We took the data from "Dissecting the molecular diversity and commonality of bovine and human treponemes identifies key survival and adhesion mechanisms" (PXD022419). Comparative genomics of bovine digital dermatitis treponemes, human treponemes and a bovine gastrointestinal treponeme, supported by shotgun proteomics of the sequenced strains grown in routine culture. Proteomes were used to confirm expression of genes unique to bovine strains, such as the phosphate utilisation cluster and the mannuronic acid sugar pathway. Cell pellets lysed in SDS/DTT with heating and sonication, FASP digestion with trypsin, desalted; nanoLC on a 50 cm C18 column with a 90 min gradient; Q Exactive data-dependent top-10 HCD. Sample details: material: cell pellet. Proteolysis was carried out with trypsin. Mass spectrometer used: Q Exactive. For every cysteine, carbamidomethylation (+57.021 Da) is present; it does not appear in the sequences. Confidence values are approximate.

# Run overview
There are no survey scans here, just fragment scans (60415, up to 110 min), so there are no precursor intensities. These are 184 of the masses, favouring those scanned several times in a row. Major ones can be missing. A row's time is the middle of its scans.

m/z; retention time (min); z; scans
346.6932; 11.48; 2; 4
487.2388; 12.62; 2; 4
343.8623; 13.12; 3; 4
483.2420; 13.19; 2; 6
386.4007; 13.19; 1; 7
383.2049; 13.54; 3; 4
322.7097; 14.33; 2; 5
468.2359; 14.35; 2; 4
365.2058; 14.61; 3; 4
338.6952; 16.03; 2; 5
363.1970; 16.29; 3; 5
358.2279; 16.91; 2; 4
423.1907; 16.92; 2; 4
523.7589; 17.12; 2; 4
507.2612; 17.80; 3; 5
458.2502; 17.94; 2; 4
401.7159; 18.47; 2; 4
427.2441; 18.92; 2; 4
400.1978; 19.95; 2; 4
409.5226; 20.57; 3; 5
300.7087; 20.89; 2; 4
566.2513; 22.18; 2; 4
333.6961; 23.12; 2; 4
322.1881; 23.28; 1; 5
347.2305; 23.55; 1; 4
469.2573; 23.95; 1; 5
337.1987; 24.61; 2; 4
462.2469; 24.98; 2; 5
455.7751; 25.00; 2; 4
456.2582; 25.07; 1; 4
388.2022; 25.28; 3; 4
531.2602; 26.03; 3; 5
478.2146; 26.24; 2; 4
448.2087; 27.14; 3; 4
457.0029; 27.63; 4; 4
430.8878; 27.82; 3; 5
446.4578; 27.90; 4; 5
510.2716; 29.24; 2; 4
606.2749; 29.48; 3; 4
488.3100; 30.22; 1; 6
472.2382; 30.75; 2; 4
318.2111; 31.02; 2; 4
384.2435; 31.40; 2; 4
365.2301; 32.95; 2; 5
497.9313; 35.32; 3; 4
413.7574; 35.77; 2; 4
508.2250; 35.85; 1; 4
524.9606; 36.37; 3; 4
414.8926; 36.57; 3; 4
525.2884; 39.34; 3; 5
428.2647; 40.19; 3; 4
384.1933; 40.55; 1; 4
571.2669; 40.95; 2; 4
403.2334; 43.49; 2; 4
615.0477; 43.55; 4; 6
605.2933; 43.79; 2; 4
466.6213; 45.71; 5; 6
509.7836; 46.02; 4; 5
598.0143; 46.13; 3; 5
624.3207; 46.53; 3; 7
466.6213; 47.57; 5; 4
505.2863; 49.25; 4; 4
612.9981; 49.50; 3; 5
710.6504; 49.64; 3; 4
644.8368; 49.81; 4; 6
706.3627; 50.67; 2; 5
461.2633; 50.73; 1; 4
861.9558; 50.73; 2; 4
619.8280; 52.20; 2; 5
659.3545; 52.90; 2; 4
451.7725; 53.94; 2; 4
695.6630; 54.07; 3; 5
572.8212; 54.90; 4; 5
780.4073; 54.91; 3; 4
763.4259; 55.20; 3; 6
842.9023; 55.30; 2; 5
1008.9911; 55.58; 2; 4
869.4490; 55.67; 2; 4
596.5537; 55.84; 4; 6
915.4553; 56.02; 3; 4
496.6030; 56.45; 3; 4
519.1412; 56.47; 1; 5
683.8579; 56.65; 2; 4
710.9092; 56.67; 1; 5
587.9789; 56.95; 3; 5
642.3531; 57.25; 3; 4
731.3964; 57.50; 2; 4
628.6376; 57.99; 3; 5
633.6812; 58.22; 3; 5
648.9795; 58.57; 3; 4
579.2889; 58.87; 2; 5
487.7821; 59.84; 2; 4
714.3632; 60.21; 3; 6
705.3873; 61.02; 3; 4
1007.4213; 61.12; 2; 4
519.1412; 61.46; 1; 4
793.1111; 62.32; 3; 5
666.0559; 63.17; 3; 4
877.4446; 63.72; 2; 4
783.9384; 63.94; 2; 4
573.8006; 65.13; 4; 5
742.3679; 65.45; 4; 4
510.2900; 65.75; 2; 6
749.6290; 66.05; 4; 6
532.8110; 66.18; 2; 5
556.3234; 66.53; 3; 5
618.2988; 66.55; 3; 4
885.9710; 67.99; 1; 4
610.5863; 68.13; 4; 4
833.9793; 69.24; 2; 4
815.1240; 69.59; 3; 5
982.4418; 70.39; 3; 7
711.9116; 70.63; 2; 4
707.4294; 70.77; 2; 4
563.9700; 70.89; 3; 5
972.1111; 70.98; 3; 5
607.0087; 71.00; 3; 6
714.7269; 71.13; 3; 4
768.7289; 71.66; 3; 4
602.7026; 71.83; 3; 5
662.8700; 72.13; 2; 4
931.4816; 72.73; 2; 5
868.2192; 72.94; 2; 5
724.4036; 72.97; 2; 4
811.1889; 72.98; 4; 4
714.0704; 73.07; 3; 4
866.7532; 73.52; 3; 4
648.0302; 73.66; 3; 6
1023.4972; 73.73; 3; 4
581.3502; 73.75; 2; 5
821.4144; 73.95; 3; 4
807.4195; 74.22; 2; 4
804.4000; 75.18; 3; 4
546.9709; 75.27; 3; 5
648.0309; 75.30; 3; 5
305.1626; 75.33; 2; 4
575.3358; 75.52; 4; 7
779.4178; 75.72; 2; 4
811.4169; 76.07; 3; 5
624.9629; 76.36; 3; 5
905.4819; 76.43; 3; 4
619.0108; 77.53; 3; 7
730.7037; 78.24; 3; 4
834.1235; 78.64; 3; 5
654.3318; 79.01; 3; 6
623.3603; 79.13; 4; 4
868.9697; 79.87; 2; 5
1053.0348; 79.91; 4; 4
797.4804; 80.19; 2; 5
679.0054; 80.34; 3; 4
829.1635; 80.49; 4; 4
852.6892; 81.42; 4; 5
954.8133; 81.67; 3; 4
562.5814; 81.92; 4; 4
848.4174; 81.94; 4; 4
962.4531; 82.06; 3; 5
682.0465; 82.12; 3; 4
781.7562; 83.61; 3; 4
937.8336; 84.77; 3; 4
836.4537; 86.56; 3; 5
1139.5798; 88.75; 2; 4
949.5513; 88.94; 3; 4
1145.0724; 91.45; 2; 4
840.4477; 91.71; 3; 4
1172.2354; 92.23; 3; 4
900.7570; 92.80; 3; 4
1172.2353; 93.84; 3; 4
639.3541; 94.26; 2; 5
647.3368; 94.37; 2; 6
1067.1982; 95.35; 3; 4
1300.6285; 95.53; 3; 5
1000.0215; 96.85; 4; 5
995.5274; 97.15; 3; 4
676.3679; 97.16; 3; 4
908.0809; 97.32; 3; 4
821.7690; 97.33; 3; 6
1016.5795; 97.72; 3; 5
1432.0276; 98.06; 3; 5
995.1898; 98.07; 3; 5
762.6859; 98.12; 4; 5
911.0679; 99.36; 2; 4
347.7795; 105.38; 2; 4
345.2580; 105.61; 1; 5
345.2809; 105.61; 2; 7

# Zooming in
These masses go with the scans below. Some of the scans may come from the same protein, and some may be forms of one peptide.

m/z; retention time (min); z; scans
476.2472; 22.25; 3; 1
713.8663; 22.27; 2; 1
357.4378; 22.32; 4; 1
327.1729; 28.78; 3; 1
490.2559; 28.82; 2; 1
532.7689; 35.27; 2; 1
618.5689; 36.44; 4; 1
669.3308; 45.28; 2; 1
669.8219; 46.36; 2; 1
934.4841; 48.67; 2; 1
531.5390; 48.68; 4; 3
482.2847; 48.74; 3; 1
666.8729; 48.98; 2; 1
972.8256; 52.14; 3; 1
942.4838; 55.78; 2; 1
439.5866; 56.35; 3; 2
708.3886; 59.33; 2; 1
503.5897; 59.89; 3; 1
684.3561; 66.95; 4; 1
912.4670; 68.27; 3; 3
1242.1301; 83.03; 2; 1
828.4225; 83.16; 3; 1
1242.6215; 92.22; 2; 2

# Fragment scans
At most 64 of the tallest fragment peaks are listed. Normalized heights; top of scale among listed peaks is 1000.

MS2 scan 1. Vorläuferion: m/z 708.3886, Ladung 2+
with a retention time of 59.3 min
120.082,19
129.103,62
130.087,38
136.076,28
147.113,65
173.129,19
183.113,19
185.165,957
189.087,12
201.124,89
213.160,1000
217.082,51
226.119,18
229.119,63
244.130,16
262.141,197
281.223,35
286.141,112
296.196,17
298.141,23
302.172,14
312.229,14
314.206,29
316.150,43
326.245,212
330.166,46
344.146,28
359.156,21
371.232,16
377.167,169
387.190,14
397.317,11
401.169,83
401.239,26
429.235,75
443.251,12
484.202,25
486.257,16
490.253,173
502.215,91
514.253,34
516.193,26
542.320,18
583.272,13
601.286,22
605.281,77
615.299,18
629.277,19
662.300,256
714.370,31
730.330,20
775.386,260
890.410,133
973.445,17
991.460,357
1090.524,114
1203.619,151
Matched peaks:
y1-H2O	129.103
y1-NH3	130.087
y1	147.113
int(VT-CO)	173.129
int(VT-H2O)	183.113
a2	185.165
int(TD-CO)	189.087
int(VT)	201.124
b2	213.160
int(TD)	217.082
int(DI)	229.119
y2-H2O	244.130
y2	262.141
int(DIG)	286.141
int(LVT-H2O)	296.196
int(VTD-H2O)	298.141
int(VLV)	312.229
int(LVT)	314.206
int(VTD)	316.150
b3	326.245
int(TDI)	330.166
int(DID)	344.146
y3-H2O	359.156
y3	377.167
int(TDIG)	387.190
int(DIGD)	401.169
int(LVTD)	429.235
y4	490.253
y5	605.281
y6	662.300
y7	775.386
y8	890.410
y9-H2O	973.445
y9	991.460
y10	1090.524
y11	1203.619
Sequences that fit:
1. IVLVTDIGDIDDK	confident
Protein: BMP family ABC transporter substrate-binding protein (FUT82_12460, A0AAE6M7N3, Treponema phagedenis)

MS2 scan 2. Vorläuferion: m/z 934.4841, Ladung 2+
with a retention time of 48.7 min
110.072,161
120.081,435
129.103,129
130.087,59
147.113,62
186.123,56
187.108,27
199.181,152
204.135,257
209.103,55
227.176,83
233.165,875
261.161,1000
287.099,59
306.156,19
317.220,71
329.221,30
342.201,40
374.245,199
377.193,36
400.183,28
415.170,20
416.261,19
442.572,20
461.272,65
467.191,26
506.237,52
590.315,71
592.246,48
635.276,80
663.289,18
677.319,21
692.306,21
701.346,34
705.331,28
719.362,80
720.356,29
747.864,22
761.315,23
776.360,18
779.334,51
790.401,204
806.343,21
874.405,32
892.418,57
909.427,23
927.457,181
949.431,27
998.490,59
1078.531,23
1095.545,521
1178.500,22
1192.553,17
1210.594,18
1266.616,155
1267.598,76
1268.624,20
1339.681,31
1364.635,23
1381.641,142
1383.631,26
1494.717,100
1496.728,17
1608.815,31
Matched peaks:
imm. H	110.072
imm. F	120.081
y1-H2O	129.103
y1-NH3	130.087
y1	147.113
y2-H2O	186.123
y2-NH3	187.108
int(II-CO)	199.181
y2	204.135
int(AH)	209.103
int(II)	227.176
a2	233.165
b2	261.161
int(DGN)	287.099
int(PAH)	306.156
y3	317.220
int(IID)	342.201
b3	374.245
int(PAHA)	377.193
int(IDGN)	400.183
y5	461.272
int(HAEE)	467.191
int(PAHAE)	506.237
y6	590.315
int(PAHAEE)	635.276
y7-H2O	701.346
y7	719.362
y15²⁺	747.864
y8	790.401
y9	927.457
y10	998.490
y11-NH3	1078.531
y11	1095.545
y12-NH3	1192.553
y13	1266.616
y14	1381.641
y15	1494.717
Sequences that fit:
1. FIIIDGNPAHAEEGSLGK	confident
Protein: BMP family ABC transporter substrate-binding protein (FUT82_12460, A0AAE6M7N3, Treponema phagedenis)

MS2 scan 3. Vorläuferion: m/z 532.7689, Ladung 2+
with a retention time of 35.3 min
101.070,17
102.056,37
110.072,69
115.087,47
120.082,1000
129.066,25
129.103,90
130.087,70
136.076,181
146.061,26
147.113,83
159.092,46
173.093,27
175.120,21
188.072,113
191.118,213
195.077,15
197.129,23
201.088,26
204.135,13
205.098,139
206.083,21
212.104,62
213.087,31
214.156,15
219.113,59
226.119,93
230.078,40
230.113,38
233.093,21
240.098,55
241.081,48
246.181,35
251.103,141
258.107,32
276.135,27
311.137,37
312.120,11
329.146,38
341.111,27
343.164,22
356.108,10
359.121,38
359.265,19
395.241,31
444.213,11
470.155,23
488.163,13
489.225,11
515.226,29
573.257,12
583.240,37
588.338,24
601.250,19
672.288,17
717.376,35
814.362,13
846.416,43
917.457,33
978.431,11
Matched peaks:
imm. E	102.056
imm. F	120.082
y1-H2O	129.103
y1-NH3	130.087
y1	147.113
int(AE-CO)	173.093
a2	191.118
int(AE)	201.088
b2	219.113
int(NN[Deamidated])	230.078
y2	246.181
int(ENN[Deamidated]-H2O)	341.111
int(NN[Deamidated]L)	343.164
int(ENN[Deamidated])	359.121
y3	359.265
int(EENN[Deamidated])	488.163
y5	588.338
y6	717.376
y7	846.416
y8	917.457
Sequences that fit:
1. FAEENN[Deamidated]LVK	tentative
2. FAEEN[Deamidated]NLVK	tentative
Positional isomers that this scan does not fully resolve.
Protein: BMP family ABC transporter substrate-binding protein (FUT82_12460, A0AAE6M7N3, Treponema phagedenis)

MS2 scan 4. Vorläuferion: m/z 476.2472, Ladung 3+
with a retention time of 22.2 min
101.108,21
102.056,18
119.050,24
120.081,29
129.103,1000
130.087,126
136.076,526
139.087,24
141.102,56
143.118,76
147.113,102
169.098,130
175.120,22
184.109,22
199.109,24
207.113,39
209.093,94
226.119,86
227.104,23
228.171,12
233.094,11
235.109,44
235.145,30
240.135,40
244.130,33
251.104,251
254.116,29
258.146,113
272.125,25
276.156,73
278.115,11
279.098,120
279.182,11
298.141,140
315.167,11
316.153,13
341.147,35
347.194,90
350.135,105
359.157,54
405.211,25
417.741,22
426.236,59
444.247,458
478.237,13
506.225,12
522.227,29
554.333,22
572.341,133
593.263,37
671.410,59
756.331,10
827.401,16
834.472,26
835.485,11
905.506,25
Matched peaks:
imm. K	101.108
imm. E	102.056
y1-H2O	129.103
y1-NH3	130.087
imm. Y	136.076
int(PA-CO)	141.102
y1	147.113
int(PA)	169.098
int(YA-CO)	207.113
b2-H2O	226.119
b2-NH3	227.104
int(VK)	228.171
int(YA)	235.109
b2	244.130
int(DY-CO)	251.104
y2-H2O	258.146
y2	276.156
int(DY)	279.098
int(PAE)	298.141
b3-H2O	341.147
y3	347.194
int(DYA)	350.135
b3	359.157
y7²⁺	417.741
y4-H2O	426.236
y4	444.247
b4	522.227
y5-H2O	554.333
y5	572.341
b5	593.263
y6	671.410
y7	834.472
y8	905.506
Sequences that fit:
1. DKDYAYVKPAEK	confident
Protein: BMP family ABC transporter substrate-binding protein (FUT82_12460, A0AAE6M7N3, Treponema phagedenis)

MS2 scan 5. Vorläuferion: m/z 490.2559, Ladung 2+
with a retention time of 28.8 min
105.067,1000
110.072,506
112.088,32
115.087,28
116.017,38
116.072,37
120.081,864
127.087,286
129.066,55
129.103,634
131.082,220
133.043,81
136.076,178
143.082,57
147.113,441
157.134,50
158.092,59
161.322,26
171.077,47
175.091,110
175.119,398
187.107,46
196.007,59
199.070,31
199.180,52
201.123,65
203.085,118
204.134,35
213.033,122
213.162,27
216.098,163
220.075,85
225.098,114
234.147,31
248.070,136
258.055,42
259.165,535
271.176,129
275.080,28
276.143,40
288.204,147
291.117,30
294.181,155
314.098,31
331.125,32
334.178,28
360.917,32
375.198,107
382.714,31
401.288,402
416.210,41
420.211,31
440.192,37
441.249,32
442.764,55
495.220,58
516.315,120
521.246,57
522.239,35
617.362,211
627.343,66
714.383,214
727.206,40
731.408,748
Matched peaks:
imm. H	110.072
imm. F	120.081
y1-H2O	129.103
y1	147.113
b2-NH3	199.070
b2	216.098
y2	294.181
int(SVF)	334.178
y6²⁺	382.714
b4	440.192
y3	441.249
b5-H2O	521.246
b5-NH3	522.239
y5	627.343
Sequences that fit:
1. NTHSVFFK	confident
Protein: BMP family ABC transporter substrate-binding protein (FUT82_12460, A0AAE6M7N3, Treponema phagedenis)
Probably mixed in: SCNTDILR, 2+, precursor 489.74. Ions: y1 175.119, b2 248.070, y2 288.204, y3 401.288, y4 516.315, y5 617.362, y6 731.408

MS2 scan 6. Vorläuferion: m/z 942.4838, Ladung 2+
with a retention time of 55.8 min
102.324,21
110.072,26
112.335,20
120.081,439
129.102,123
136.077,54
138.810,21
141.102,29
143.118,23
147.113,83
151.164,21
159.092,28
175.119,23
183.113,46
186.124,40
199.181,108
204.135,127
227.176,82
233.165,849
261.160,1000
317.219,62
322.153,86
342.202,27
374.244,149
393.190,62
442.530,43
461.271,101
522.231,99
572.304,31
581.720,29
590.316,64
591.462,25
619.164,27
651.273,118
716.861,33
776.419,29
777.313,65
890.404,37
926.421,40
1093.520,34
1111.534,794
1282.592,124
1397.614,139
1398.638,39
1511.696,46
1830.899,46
Relative to scan 2, the neutral mass is about 16.00 Da heavier. The peaks in common include that scan's b2, b3, y1, y2, y3, y5 and y6. Shifted by that mass: that scan's y11 to 1111.534, y13 to 1282.592, y14 to 1397.614.
Matched peaks:
imm. H	110.072
imm. F	120.081
y1-H2O	129.102
y1	147.113
y2-H2O	186.124
int(II-CO)	199.181
y2	204.135
int(II)	227.176
a2	233.165
b2	261.160
y3	317.219
int(PAH[Oxidation])	322.153
int(IID)	342.202
b3	374.244
int(PAH[Oxidation]A)	393.190
y5	461.271
int(PAH[Oxidation]AE)	522.231
y6-H2O	572.304
y6	590.316
int(PAH[Oxidation]AEE)	651.273
y9-NH3	926.421
y11-H2O	1093.520
y11	1111.534
y13	1282.592
y14	1397.614
Sequences that fit:
1. FIIIDGNPAH[Oxidation]AEEGSLGK	leaning
Protein: BMP family ABC transporter substrate-binding protein (FUT82_12460, A0AAE6M7N3, Treponema phagedenis), if the peptide is right

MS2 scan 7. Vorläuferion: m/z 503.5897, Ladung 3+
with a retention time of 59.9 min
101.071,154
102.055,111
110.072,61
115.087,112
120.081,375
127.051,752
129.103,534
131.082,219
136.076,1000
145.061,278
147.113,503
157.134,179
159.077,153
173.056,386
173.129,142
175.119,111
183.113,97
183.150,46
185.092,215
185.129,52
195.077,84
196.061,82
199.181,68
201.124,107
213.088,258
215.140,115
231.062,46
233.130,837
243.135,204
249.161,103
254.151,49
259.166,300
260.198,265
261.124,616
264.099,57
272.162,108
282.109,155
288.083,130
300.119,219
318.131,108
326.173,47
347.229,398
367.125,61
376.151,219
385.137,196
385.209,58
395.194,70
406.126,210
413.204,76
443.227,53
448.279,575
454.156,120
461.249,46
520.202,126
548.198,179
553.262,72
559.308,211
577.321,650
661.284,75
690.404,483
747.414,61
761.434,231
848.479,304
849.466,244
Matched peaks:
imm. E	102.055
y1-H2O	129.103
int(SA-CO)	131.082
imm. Y	136.076
a2	145.061
y1	147.113
int(AI-CO)	157.134
int(SA)	159.077
b2	173.056
int(IS-CO)	173.129
int(IS-H2O)	183.113
int(DP-CO)	185.092
int(AI)	185.129
int(IS)	201.124
int(DP)	213.088
int(IE-CO)	215.140
int(DD)	231.062
int(PY-CO)	233.130
int(IE)	243.135
int(ISA-H2O)	254.151
y2	260.198
int(PY)	261.124
int(ISA)	272.162
b3	288.083
int(ETS-H2O)	300.119
int(ETS)	318.131
y3	347.229
b4-H2O	367.125
int(DPY)	376.151
b4	385.137
y4	448.279
a5	520.202
b5	548.198
y5-H2O	559.308
y5	577.321
b6	661.284
y6	690.404
y7	761.434
y8	848.479
Sequences that fit:
1. GDDPYISAIETSIK	confident
Protein: BMP family ABC transporter substrate-binding protein (FUT82_12460, A0AAE6M7N3, Treponema phagedenis)

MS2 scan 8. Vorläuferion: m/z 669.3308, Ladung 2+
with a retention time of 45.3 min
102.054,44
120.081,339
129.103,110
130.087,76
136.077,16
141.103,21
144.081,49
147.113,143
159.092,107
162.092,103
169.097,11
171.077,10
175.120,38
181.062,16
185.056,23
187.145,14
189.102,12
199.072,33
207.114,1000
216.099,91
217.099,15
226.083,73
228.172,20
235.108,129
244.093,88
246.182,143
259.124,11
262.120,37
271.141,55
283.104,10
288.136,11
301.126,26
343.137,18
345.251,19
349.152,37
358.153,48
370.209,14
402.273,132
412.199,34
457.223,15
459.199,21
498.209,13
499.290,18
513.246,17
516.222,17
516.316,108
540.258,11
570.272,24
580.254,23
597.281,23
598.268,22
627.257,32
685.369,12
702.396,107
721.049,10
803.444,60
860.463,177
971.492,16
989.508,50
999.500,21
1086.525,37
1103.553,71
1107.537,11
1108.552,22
Matched peaks:
imm. E	102.054
imm. F	120.081
y1-H2O	129.103
y1-NH3	130.087
y1	147.113
imm. W	159.092
a2	207.114
int(NE-CO)	216.099
b2-H2O	217.099
int(NE-H2O)	226.083
y2-H2O	228.172
b2	235.108
int(NE)	244.093
y2	246.182
int(FN)	262.120
int(NGV)	271.141
int(TW)	288.136
y3	345.251
b3	349.152
int(WNG)	358.153
int(NGVV)	370.209
y4	402.273
int(WNGV)	457.223
int(GTWN)	459.199
y5-NH3	499.290
y5	516.316
y6-NH3	685.369
y6	702.396
y7	803.444
y8	860.463
y9-H2O	971.492
y9	989.508
y10-NH3	1086.525
y10	1103.553
Sequences that fit:
1. SFNEGTWNGVVK	confident
Protein: BMP family ABC transporter substrate-binding protein (FUT82_12460, A0AAE6M7N3, Treponema phagedenis)

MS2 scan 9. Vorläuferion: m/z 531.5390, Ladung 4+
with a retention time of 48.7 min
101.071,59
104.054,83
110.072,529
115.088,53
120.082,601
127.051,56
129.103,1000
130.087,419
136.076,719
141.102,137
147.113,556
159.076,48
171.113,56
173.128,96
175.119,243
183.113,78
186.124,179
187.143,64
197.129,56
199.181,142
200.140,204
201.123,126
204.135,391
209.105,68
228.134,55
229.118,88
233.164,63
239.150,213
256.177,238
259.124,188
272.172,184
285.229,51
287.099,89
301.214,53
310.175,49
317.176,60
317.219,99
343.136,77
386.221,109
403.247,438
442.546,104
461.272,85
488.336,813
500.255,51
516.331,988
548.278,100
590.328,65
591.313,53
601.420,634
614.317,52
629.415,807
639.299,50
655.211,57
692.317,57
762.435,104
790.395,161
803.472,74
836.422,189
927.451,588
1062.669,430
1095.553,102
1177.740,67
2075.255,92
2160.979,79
Relative to scan 2, this peptide measures about 255.17 Da heavier. The peaks in common include scan 2's y1, y2, y3, y5, y8, y9 and y11. Moved by the same mass: scan 2's b2 to 516.331 (b4 here), b3 to 629.415 (b5 here).
Matched peaks:
imm. H	110.072
imm. F	120.082
y1-H2O	129.103
y1-NH3	130.087
y1	147.113
int(LG)	171.113
int(SL-CO)	173.128
int(SL-H2O)	183.113
y2-H2O	186.124
int(SL)	201.123
y2	204.135
int(AH)	209.105
int(ID)	229.118
b2-NH3	239.150
b2	256.177
int(DGN)	287.099
y3	317.219
b3-NH3	386.221
b3	403.247
y5	461.272
a4	488.336
b4	516.331
y11²⁺	548.278
b11-NH3²⁺	590.328
a5	601.420
b5	629.415
y8	790.395
y9	927.451
y11	1095.553
Sequences that fit:
1. VRFIIIDGNPAHAEEGSLGK	confident
Protein: BMP family ABC transporter substrate-binding protein (FUT82_12460, A0AAE6M7N3, Treponema phagedenis)

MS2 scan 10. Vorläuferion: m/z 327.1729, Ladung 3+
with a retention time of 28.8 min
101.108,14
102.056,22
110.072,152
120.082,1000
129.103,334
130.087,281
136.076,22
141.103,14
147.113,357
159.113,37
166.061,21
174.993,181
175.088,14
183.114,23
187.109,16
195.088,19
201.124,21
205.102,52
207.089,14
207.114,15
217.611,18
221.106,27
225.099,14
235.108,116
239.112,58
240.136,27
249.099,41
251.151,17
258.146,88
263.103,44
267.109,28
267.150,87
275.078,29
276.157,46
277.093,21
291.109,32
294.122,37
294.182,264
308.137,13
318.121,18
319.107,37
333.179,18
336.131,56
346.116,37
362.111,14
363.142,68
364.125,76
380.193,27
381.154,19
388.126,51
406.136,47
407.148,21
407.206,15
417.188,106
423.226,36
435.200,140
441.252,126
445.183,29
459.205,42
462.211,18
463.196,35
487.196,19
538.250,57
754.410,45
The same neutral mass as scan 5, in a different charge state and at about the same time. The peaks in common include that scan's y1, y2 and y3.
Matched peaks:
imm. K	101.108
imm. H	110.072
imm. F	120.082
y1-H2O	129.103
y1-NH3	130.087
y1	147.113
int(SV-CO)	159.113
int(SV)	187.109
int(HS-H2O)	207.089
int(TH-H2O)	221.106
int(HS)	225.099
int(TH)	239.112
y2	294.182
b3-NH3	336.131
y3	441.252
Sequences that fit:
1. NTHSVFFK	leaning
Protein: BMP family ABC transporter substrate-binding protein (FUT82_12460, A0AAE6M7N3, Treponema phagedenis), if the peptide is right

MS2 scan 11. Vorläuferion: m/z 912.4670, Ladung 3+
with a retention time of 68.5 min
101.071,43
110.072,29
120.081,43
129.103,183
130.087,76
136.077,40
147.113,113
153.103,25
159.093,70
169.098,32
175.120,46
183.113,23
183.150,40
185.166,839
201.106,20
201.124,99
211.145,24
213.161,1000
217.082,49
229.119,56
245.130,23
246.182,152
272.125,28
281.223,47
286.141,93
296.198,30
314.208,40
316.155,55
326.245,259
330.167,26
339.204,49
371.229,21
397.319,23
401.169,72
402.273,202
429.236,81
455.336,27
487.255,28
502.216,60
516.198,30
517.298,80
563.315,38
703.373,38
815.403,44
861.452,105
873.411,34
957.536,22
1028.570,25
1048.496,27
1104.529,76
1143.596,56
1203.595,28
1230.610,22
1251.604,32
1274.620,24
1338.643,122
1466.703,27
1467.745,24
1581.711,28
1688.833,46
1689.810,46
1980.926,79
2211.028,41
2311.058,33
Relative to scan 1, this peptide measures about 1319.62 Da heavier. The peaks in common include scan 1's b2, b3 and y1. Shifted by that mass: scan 1's y9 to 2311.058 (y21 here).
Matched peaks:
imm. F	120.081
y1-H2O	129.103
y1-NH3	130.087
y1	147.113
imm. W	159.093
int(VT-H2O)	183.113
a2	185.166
int(VT)	201.124
b2	213.161
int(TD)	217.082
int(DI)	229.119
y2	246.182
int(N[Deamidated]GV)	272.125
int(DIG)	286.141
int(LVT-H2O)	296.198
int(LVT)	314.208
b3	326.245
int(TDI)	330.167
int(DIGD)	401.169
y4	402.273
int(LVTD)	429.236
y5	517.298
y6	703.373
y8	861.452
y10	1104.529
y11	1251.604
y12	1338.643
b14-NH3	1467.745
y21	2311.058
Sequences that fit:
1. IVLVTDIGDIDDKSFNEGTWN[Deamidated]GVVK	confident
Protein: BMP family ABC transporter substrate-binding protein (FUT82_12460, A0AAE6M7N3, Treponema phagedenis)

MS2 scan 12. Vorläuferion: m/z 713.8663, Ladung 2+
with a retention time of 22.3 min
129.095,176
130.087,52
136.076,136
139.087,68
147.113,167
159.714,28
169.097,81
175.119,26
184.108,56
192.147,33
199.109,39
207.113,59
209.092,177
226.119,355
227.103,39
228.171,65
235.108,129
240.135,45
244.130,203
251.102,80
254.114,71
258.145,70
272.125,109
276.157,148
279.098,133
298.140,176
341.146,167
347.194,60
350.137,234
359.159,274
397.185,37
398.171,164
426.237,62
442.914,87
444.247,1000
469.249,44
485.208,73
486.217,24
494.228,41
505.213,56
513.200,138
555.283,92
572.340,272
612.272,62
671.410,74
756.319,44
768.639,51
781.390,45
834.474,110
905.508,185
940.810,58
The same neutral mass as scan 4, at another charge and at about the same time. Shared peaks include that scan's y1, y2, y3, y4, y5, y6, y7 and y8.
Matched peaks:
y1-NH3	130.087
imm. Y	136.076
y1	147.113
int(PA)	169.097
int(YA-CO)	207.113
b2-H2O	226.119
b2-NH3	227.103
int(VK)	228.171
int(YA)	235.108
b2	244.130
int(DY-CO)	251.102
y2-H2O	258.145
y2	276.157
int(DY)	279.098
int(PAE)	298.140
b3-H2O	341.146
y3	347.194
int(DYA)	350.137
b3	359.159
int(YAY)	398.171
y4-H2O	426.237
y4	444.247
int(DYAY)	513.200
y5	572.340
y6	671.410
b6	756.319
y7	834.474
y8	905.508
Sequences that fit:
1. DKDYAYVKPAEK	confident
Protein: BMP family ABC transporter substrate-binding protein (FUT82_12460, A0AAE6M7N3, Treponema phagedenis)

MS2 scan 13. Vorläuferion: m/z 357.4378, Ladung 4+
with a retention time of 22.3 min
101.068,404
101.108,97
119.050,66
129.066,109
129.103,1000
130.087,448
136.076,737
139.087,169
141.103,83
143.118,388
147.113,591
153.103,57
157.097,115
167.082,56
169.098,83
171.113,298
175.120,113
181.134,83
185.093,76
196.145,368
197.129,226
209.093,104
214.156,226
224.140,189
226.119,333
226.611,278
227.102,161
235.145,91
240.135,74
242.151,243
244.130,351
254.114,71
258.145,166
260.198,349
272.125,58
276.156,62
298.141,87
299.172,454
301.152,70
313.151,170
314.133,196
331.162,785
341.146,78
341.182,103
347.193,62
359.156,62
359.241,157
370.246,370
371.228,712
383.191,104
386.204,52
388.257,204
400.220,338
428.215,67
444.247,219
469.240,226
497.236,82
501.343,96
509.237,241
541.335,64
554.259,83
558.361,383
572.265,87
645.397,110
The same neutral mass as scan 4, at another charge and at about the same time. Recurring here: that scan's b2, b3, y1, y2, y3 and y4.
Matched peaks:
imm. K	101.108
y1-H2O	129.103
y1-NH3	130.087
imm. Y	136.076
y1	147.113
b2-H2O	226.119
b2-NH3	227.102
b2	244.130
y2-H2O	258.145
y2	276.156
int(PAE)	298.141
a3	331.162
b3-H2O	341.146
y3	347.193
b3	359.156
y4	444.247
Sequences that fit:
1. DKDYAYVKPAEK	confident
Protein: BMP family ABC transporter substrate-binding protein (FUT82_12460, A0AAE6M7N3, Treponema phagedenis)
Probably mixed in: KDSPSGIQIK, 3+, precursor 358.21. Ions: y2 260.198, y3 388.257, b4 428.215, y4 501.343, y5 558.361, b6 572.265, y6 645.397

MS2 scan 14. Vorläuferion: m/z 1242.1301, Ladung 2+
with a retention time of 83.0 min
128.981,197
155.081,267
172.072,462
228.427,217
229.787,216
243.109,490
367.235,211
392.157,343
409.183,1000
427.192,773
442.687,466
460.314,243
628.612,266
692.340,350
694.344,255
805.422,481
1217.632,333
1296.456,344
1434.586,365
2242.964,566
Matched peaks:
b2	172.072
b3	243.109
b5-H2O	427.192
y6	692.340
y7	805.422
Sequences that fit:
1. NGATTIVCPGFLFQTAINAMQTK	tentative
Protein: BMP family ABC transporter substrate-binding protein (FUT82_12460, A0AAE6M7N3, Treponema phagedenis), if the peptide is right

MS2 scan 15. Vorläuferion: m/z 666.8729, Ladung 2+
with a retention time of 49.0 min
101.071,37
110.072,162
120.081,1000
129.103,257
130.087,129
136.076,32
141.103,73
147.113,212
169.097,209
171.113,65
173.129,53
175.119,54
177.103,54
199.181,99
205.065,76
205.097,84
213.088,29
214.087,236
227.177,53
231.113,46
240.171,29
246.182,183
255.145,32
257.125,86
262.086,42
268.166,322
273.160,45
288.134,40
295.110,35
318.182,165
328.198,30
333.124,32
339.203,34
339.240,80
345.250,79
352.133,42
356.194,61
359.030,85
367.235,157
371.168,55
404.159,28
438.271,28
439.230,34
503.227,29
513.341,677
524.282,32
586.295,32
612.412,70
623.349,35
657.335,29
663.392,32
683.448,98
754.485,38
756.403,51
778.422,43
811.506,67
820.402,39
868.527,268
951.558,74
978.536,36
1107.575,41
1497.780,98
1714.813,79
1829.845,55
Matched peaks:
imm. F	120.081
y1-H2O	129.103
y1-NH3	130.087
int(PA-CO)	141.103
y1	147.113
int(PA)	169.097
b2	171.113
int(GF-CO)	177.103
int(M[Oxidation]G)	205.065
int(GF)	205.097
y2	246.182
int(GGAA)	257.125
int(M[Oxidation]GG)	262.086
int(AVP)	268.166
int(FM[Oxidation])	295.110
b3	318.182
int(M[Oxidation]GGA)	333.124
int(AAVP)	339.203
y3	345.250
int(GFM[Oxidation])	352.133
int(VPAV)	367.235
y5	513.341
y6	612.412
b8-CH4SO	657.335
y7	683.448
y8	754.485
b9-CH4SO	756.403
y9	811.506
b9	820.402
y10	868.527
Sequences that fit:
1. LGFM[Oxidation]GGAAVPAVVK	confident
Protein: BMP family ABC transporter substrate-binding protein (FUT82_12460, A0AAE6M7N3, Treponema phagedenis)
Probably mixed in: ILESIDVFNRK, 2+, precursor 667.38. Ions: b2 227.177, y5 663.392, y6 778.422, y8 978.536, y9 1107.575

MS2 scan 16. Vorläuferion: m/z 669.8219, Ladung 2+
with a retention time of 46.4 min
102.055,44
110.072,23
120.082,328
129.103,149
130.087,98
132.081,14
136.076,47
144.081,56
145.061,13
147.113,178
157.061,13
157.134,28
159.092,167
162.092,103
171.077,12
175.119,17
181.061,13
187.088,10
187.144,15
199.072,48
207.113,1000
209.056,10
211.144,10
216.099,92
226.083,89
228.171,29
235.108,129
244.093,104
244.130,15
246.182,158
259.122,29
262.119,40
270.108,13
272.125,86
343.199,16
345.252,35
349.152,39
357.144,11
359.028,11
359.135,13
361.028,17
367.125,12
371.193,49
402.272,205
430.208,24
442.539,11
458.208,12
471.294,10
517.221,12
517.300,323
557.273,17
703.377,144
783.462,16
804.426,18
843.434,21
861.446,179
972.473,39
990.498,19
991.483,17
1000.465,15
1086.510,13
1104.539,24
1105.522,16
Against scan 8, this peptide measures about 0.98 Da heavier. Shared peaks include scan 8's b2, b3, y1, y2, y3 and y4. Moved by the same mass: scan 8's y5 to 517.300, y6 to 703.377, y7 to 804.426, y8 to 861.446, y9 to 990.498.
Matched peaks:
imm. E	102.055
imm. F	120.082
y1-H2O	129.103
y1-NH3	130.087
y1	147.113
imm. W	159.092
a2	207.113
int(NE-CO)	216.099
int(NE-H2O)	226.083
y2-H2O	228.171
b2	235.108
int(NE)	244.093
y2	246.182
int(FN)	262.119
int(N[Deamidated]GV)	272.125
y3	345.252
b3	349.152
int(WN[Deamidated]G)	359.135
int(N[Deamidated]GVV)	371.193
y4	402.272
int(WN[Deamidated]GV)	458.208
y5	517.300
y6	703.377
y7	804.426
y8-H2O	843.434
y8	861.446
y9-H2O	972.473
y9	990.498
y10	1104.539
Sequences that fit:
1. SFNEGTWN[Deamidated]GVVK	confident
Protein: BMP family ABC transporter substrate-binding protein (FUT82_12460, A0AAE6M7N3, Treponema phagedenis)

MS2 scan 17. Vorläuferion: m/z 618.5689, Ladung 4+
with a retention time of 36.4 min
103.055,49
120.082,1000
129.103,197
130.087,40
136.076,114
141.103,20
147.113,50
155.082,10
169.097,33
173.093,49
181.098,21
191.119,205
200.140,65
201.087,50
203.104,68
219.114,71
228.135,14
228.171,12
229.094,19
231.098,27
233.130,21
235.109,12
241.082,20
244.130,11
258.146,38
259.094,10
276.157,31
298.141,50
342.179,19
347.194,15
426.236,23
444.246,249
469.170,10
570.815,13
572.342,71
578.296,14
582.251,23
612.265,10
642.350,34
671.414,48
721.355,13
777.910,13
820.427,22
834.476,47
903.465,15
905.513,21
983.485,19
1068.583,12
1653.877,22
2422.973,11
Relative to scan 13, the neutral mass is about 1044.52 Da heavier. Recurring here: scan 13's y1, y2, y3 and y4.
Matched peaks:
imm. F	120.082
y1-H2O	129.103
y1-NH3	130.087
imm. Y	136.076
int(PA-CO)	141.103
y1	147.113
int(PA)	169.097
int(AE-CO)	173.093
a2	191.119
int(NL-CO)	200.140
int(AE)	201.087
b2	219.114
int(NL)	228.135
int(VK)	228.171
int(NN)	229.094
int(EE-CO)	231.098
int(YA)	235.109
int(EE-H2O)	241.082
int(KD)	244.130
y2-H2O	258.146
int(EE)	259.094
y2	276.157
int(PAE)	298.141
int(NNL)	342.179
y3	347.194
y4-H2O	426.236
y4	444.246
y5	572.342
y6	671.414
y13²⁺	777.910
y7	834.476
y8	905.513
y9	1068.583
y14	1653.877
Sequences that fit:
1. FAEENNLVKDKDYAYVKPAEK	confident
Protein: BMP family ABC transporter substrate-binding protein (FUT82_12460, A0AAE6M7N3, Treponema phagedenis)

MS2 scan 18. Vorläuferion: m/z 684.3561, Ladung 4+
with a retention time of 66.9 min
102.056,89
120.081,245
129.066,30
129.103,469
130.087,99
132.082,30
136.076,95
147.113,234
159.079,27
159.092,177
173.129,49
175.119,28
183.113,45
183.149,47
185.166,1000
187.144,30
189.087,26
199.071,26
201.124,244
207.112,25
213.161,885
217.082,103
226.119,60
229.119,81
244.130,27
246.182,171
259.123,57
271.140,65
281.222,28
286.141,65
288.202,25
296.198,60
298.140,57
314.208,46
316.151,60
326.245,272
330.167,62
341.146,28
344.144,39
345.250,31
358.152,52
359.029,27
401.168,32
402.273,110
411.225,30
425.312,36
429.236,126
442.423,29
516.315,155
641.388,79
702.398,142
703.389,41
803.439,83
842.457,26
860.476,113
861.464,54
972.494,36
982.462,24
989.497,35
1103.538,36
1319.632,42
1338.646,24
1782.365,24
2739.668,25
Relative to scan 11, the neutral mass is about 0.98 Da lighter. Recurring here: that scan's b2, b3, y1, y2 and y4. Moved by the same mass: that scan's y5 to 516.315, y6 to 702.398, y10 to 1103.538.
Matched peaks:
imm. E	102.056
imm. F	120.081
y1-H2O	129.103
y1-NH3	130.087
y1	147.113
int(GT)	159.079
imm. W	159.092
y3²⁺	173.129
int(VT-H2O)	183.113
a2	185.166
int(TD-CO)	189.087
int(TD-H2O)	199.071
int(VT)	201.124
b2	213.161
int(TD)	217.082
int(DI)	229.119
int(DK)	244.130
y2	246.182
int(NGV)	271.140
int(DIG)	286.141
int(LVT-H2O)	296.198
int(VTD-H2O)	298.140
int(LVT)	314.208
int(VTD)	316.151
b3	326.245
int(TDI)	330.167
int(DID)	344.144
y3	345.250
int(WNG)	358.152
int(DIGD)	401.168
y4	402.273
b4	425.312
int(LVTD)	429.236
y5	516.315
b6	641.388
y6	702.398
y7	803.439
y8-H2O	842.457
y18-NH3²⁺	982.462
y9	989.497
y10	1103.538
y12-H2O	1319.632
Sequences that fit:
1. IVLVTDIGDIDDKSFNEGTWNGVVK	confident
Protein: BMP family ABC transporter substrate-binding protein (FUT82_12460, A0AAE6M7N3, Treponema phagedenis)

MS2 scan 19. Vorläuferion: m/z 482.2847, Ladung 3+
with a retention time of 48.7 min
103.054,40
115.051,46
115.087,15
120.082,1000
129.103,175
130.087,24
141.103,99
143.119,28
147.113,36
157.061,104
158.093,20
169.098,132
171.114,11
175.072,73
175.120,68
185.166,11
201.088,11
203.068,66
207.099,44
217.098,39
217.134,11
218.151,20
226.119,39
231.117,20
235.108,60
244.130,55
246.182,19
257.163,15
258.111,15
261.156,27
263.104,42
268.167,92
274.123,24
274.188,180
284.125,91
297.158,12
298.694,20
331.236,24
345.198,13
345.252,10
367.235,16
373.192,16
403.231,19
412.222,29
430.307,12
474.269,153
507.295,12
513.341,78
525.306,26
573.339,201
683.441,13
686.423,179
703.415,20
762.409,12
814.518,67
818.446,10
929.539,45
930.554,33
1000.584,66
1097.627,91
Compared with scan 15, the neutral mass is about 112.10 Da heavier. Recurring here: scan 15's y1, y2, y3, y5 and y7.
Matched peaks:
imm. F	120.082
y1-H2O	129.103
y1-NH3	130.087
b3-H2O²⁺	141.103
y1	147.113
y2	246.182
int(AVP)	268.167
y3	345.252
int(VPAV)	367.235
b8-NH3²⁺	373.192
y5	513.341
y7	683.441
Sequences that fit:
1. KLGFMGGAAVPAVVK	fairly confident
Protein: BMP family ABC transporter substrate-binding protein (FUT82_12460, A0AAE6M7N3, Treponema phagedenis)

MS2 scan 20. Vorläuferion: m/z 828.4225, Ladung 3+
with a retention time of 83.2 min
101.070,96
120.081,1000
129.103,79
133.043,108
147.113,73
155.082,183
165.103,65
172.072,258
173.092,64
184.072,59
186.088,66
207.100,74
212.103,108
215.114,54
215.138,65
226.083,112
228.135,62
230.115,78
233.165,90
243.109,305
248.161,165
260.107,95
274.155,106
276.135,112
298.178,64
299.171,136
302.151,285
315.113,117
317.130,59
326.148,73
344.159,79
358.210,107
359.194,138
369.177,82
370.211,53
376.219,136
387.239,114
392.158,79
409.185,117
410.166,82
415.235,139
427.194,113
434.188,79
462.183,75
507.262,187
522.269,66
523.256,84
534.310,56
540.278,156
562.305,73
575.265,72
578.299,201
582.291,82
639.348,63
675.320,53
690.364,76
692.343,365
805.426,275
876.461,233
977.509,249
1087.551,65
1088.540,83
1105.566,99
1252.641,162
Matched peaks:
imm. Q	101.070
imm. F	120.081
y1-H2O	129.103
imm. C(cam)	133.043
y1	147.113
int(PG)	155.082
b2	172.072
int(AT)	173.092
int(NA)	186.088
int(QT-H2O)	212.103
a3	215.114
int(TI)	215.138
b3-NH3	226.083
int(IN)	228.135
int(QT)	230.115
b3	243.109
y2	248.161
int(VC)	260.107
int(FQ)	276.135
int(AIN)	299.171
int(PGF)	302.151
int(CPG)	315.113
int(NAM)	317.130
b4-H2O	326.148
b4	344.159
y3-H2O	358.210
y3-NH3	359.194
int(AINA)	370.211
y3	376.219
int(PGFL)	415.235
b5-H2O	427.194
int(CPGF)	462.183
y4	507.262
b6-H2O	540.278
int(PGFLF)	562.305
y5	578.299
b7-H2O	639.348
y6-NH3	675.320
int(PGFLFQ)	690.364
y6	692.343
y7	805.426
y8	876.461
y9	977.509
y10-H2O	1087.551
y10-NH3	1088.540
y10	1105.566
y11	1252.641
Sequences that fit:
1. NGATTIVCPGFLFQTAINAMQTK	confident
Protein: BMP family ABC transporter substrate-binding protein (FUT82_12460, A0AAE6M7N3, Treponema phagedenis)

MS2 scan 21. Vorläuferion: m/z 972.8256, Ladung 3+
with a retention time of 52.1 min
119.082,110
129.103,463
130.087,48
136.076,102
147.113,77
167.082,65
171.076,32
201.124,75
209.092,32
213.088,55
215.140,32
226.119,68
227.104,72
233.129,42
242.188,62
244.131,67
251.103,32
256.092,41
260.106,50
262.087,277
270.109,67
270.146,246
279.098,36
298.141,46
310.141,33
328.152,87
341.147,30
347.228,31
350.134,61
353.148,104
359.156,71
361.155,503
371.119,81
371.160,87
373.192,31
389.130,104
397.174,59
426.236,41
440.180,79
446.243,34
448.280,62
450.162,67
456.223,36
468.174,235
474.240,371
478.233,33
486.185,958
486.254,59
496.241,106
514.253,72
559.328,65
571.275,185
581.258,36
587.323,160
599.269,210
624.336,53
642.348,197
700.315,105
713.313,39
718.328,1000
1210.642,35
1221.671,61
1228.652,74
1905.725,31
Relative to scan 7, the neutral mass is about 1407.71 Da heavier. Shared peaks include scan 7's y1, y3 and y4.
Matched peaks:
y1-H2O	129.103
y1-NH3	130.087
imm. Y	136.076
y1	147.113
b3-H2O²⁺	171.076
b2-H2O	226.119
b2-NH3	227.104
y2-H2O	242.188
b2	244.131
b3-H2O	341.147
y3	347.228
b3	359.156
y4	448.280
y11	1221.671
Sequences that fit:
1. DKDYAYVKPAEKGDDPYISAIETSIK	tentative
Protein: BMP family ABC transporter substrate-binding protein (FUT82_12460, A0AAE6M7N3, Treponema phagedenis), if the peptide is right

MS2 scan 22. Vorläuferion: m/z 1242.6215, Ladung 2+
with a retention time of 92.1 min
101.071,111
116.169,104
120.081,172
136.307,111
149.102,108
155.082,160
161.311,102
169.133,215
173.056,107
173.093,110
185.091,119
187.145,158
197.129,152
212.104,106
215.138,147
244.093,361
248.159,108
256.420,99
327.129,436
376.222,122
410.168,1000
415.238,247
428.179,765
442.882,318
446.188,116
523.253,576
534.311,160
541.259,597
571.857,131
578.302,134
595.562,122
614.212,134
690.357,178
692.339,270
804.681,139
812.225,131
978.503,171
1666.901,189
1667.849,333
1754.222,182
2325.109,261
Against scan 20, the neutral mass is about 0.98 Da heavier. Recurring here: scan 20's y2, y3, y5 and y6. Moved by the same mass: scan 20's b2 to 173.056, b3 to 244.093.
Matched peaks:
imm. Q	101.071
imm. F	120.081
b2	173.056
b3	244.093
y2	248.159
b4-H2O	327.129
y3	376.222
b5-H2O	428.179
b5	446.188
b6-H2O	541.259
y5	578.302
int(PGFLFQ)	690.357
y6	692.339
Sequences that fit:
1. N[Deamidated]GATTIVCPGFLFQTAINAMQTK	fairly confident
Protein: BMP family ABC transporter substrate-binding protein (FUT82_12460, A0AAE6M7N3, Treponema phagedenis)

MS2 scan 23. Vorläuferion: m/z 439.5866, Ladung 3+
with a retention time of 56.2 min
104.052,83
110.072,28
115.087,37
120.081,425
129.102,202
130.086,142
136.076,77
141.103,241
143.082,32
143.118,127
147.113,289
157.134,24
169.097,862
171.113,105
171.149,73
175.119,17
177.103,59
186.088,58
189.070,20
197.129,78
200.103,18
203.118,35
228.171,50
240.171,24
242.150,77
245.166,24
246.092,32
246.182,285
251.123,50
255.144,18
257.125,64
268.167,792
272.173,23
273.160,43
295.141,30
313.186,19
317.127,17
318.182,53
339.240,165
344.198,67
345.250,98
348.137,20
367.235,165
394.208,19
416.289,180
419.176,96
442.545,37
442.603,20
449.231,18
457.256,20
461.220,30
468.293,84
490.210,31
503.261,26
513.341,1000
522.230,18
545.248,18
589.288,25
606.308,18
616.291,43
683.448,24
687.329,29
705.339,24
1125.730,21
Compared with scan 15, the neutral mass is about 15.99 Da lighter. The peaks in common include that scan's b2, b3, y1, y2, y3, y5 and y7.
Matched peaks:
imm. M	104.052
int(AA-CO)	115.087
imm. F	120.081
y1-H2O	129.102
y1-NH3	130.086
int(PA-CO)	141.103
int(AA)	143.082
a2	143.118
y1	147.113
int(PA)	169.097
b2	171.113
int(GGA)	186.088
int(MG)	189.070
int(VP)	197.129
int(GAA)	200.103
y2-H2O	228.171
int(AAV)	242.150
int(MGG)	246.092
y2	246.182
int(GGAA)	257.125
int(AVP)	268.167
int(MGGA)	317.127
b3	318.182
y3	345.250
int(VPAV)	367.235
y4	416.289
y5	513.341
b7-H2O	616.291
y7	683.448
b8-H2O	687.329
b8	705.339
Sequences that fit:
1. LGFMGGAAVPAVVK	confident
Protein: BMP family ABC transporter substrate-binding protein (FUT82_12460, A0AAE6M7N3, Treponema phagedenis)

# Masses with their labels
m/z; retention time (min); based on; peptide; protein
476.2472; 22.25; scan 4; DKDYAYVKPAEK; BMP family ABC transporter substrate-binding protein (A0AAE6M7N3)
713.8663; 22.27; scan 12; DKDYAYVKPAEK; BMP family ABC transporter substrate-binding protein (A0AAE6M7N3)
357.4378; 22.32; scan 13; DKDYAYVKPAEK; BMP family ABC transporter substrate-binding protein (A0AAE6M7N3)
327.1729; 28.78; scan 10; NTHSVFFK (uncertain); BMP family ABC transporter substrate-binding protein (A0AAE6M7N3), if the peptide is right
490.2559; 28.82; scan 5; NTHSVFFK; BMP family ABC transporter substrate-binding protein (A0AAE6M7N3)
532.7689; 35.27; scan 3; FAEENN[Deamidated]LVK (site uncertain); BMP family ABC transporter substrate-binding protein (A0AAE6M7N3)
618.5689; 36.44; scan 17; FAEENNLVKDKDYAYVKPAEK; BMP family ABC transporter substrate-binding protein (A0AAE6M7N3)
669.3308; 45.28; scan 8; SFNEGTWNGVVK; BMP family ABC transporter substrate-binding protein (A0AAE6M7N3)
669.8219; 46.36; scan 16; SFNEGTWN[Deamidated]GVVK; BMP family ABC transporter substrate-binding protein (A0AAE6M7N3)
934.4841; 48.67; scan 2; FIIIDGNPAHAEEGSLGK; BMP family ABC transporter substrate-binding protein (A0AAE6M7N3)
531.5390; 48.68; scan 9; VRFIIIDGNPAHAEEGSLGK; BMP family ABC transporter substrate-binding protein (A0AAE6M7N3)
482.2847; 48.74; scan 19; KLGFMGGAAVPAVVK; BMP family ABC transporter substrate-binding protein (A0AAE6M7N3)
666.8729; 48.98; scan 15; LGFM[Oxidation]GGAAVPAVVK; BMP family ABC transporter substrate-binding protein (A0AAE6M7N3)
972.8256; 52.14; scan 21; DKDYAYVKPAEKGDDPYISAIETSIK (uncertain); BMP family ABC transporter substrate-binding protein (A0AAE6M7N3), if the peptide is right
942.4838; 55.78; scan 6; FIIIDGNPAH[Oxidation]AEEGSLGK (uncertain); BMP family ABC transporter substrate-binding protein (A0AAE6M7N3), if the peptide is right
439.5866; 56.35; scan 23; LGFMGGAAVPAVVK; BMP family ABC transporter substrate-binding protein (A0AAE6M7N3)
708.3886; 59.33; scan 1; IVLVTDIGDIDDK; BMP family ABC transporter substrate-binding protein (A0AAE6M7N3)
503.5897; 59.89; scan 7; GDDPYISAIETSIK; BMP family ABC transporter substrate-binding protein (A0AAE6M7N3)
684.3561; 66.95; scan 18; IVLVTDIGDIDDKSFNEGTWNGVVK; BMP family ABC transporter substrate-binding protein (A0AAE6M7N3)
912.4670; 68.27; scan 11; IVLVTDIGDIDDKSFNEGTWN[Deamidated]GVVK; BMP family ABC transporter substrate-binding protein (A0AAE6M7N3)
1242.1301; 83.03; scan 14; NGATTIVCPGFLFQTAINAMQTK (uncertain); BMP family ABC transporter substrate-binding protein (A0AAE6M7N3), if the peptide is right
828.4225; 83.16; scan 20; NGATTIVCPGFLFQTAINAMQTK; BMP family ABC transporter substrate-binding protein (A0AAE6M7N3)
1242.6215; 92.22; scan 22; N[Deamidated]GATTIVCPGFLFQTAINAMQTK; BMP family ABC transporter substrate-binding protein (A0AAE6M7N3)

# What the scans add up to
- Scans 1, 2, 3, 4, 5, 7, 8, 9, 11, 12, 13, 15, 16, 17, 18, 19, 20, 22 and 23: 13 peptides of BMP family ABC transporter substrate-binding protein (FUT82_12460, A0AAE6M7N3, Treponema phagedenis). These scans cover residues 35-117, 121-148 and 167-181 of its 383 residues. Scans 6, 10, 14 and 21 may belong here too.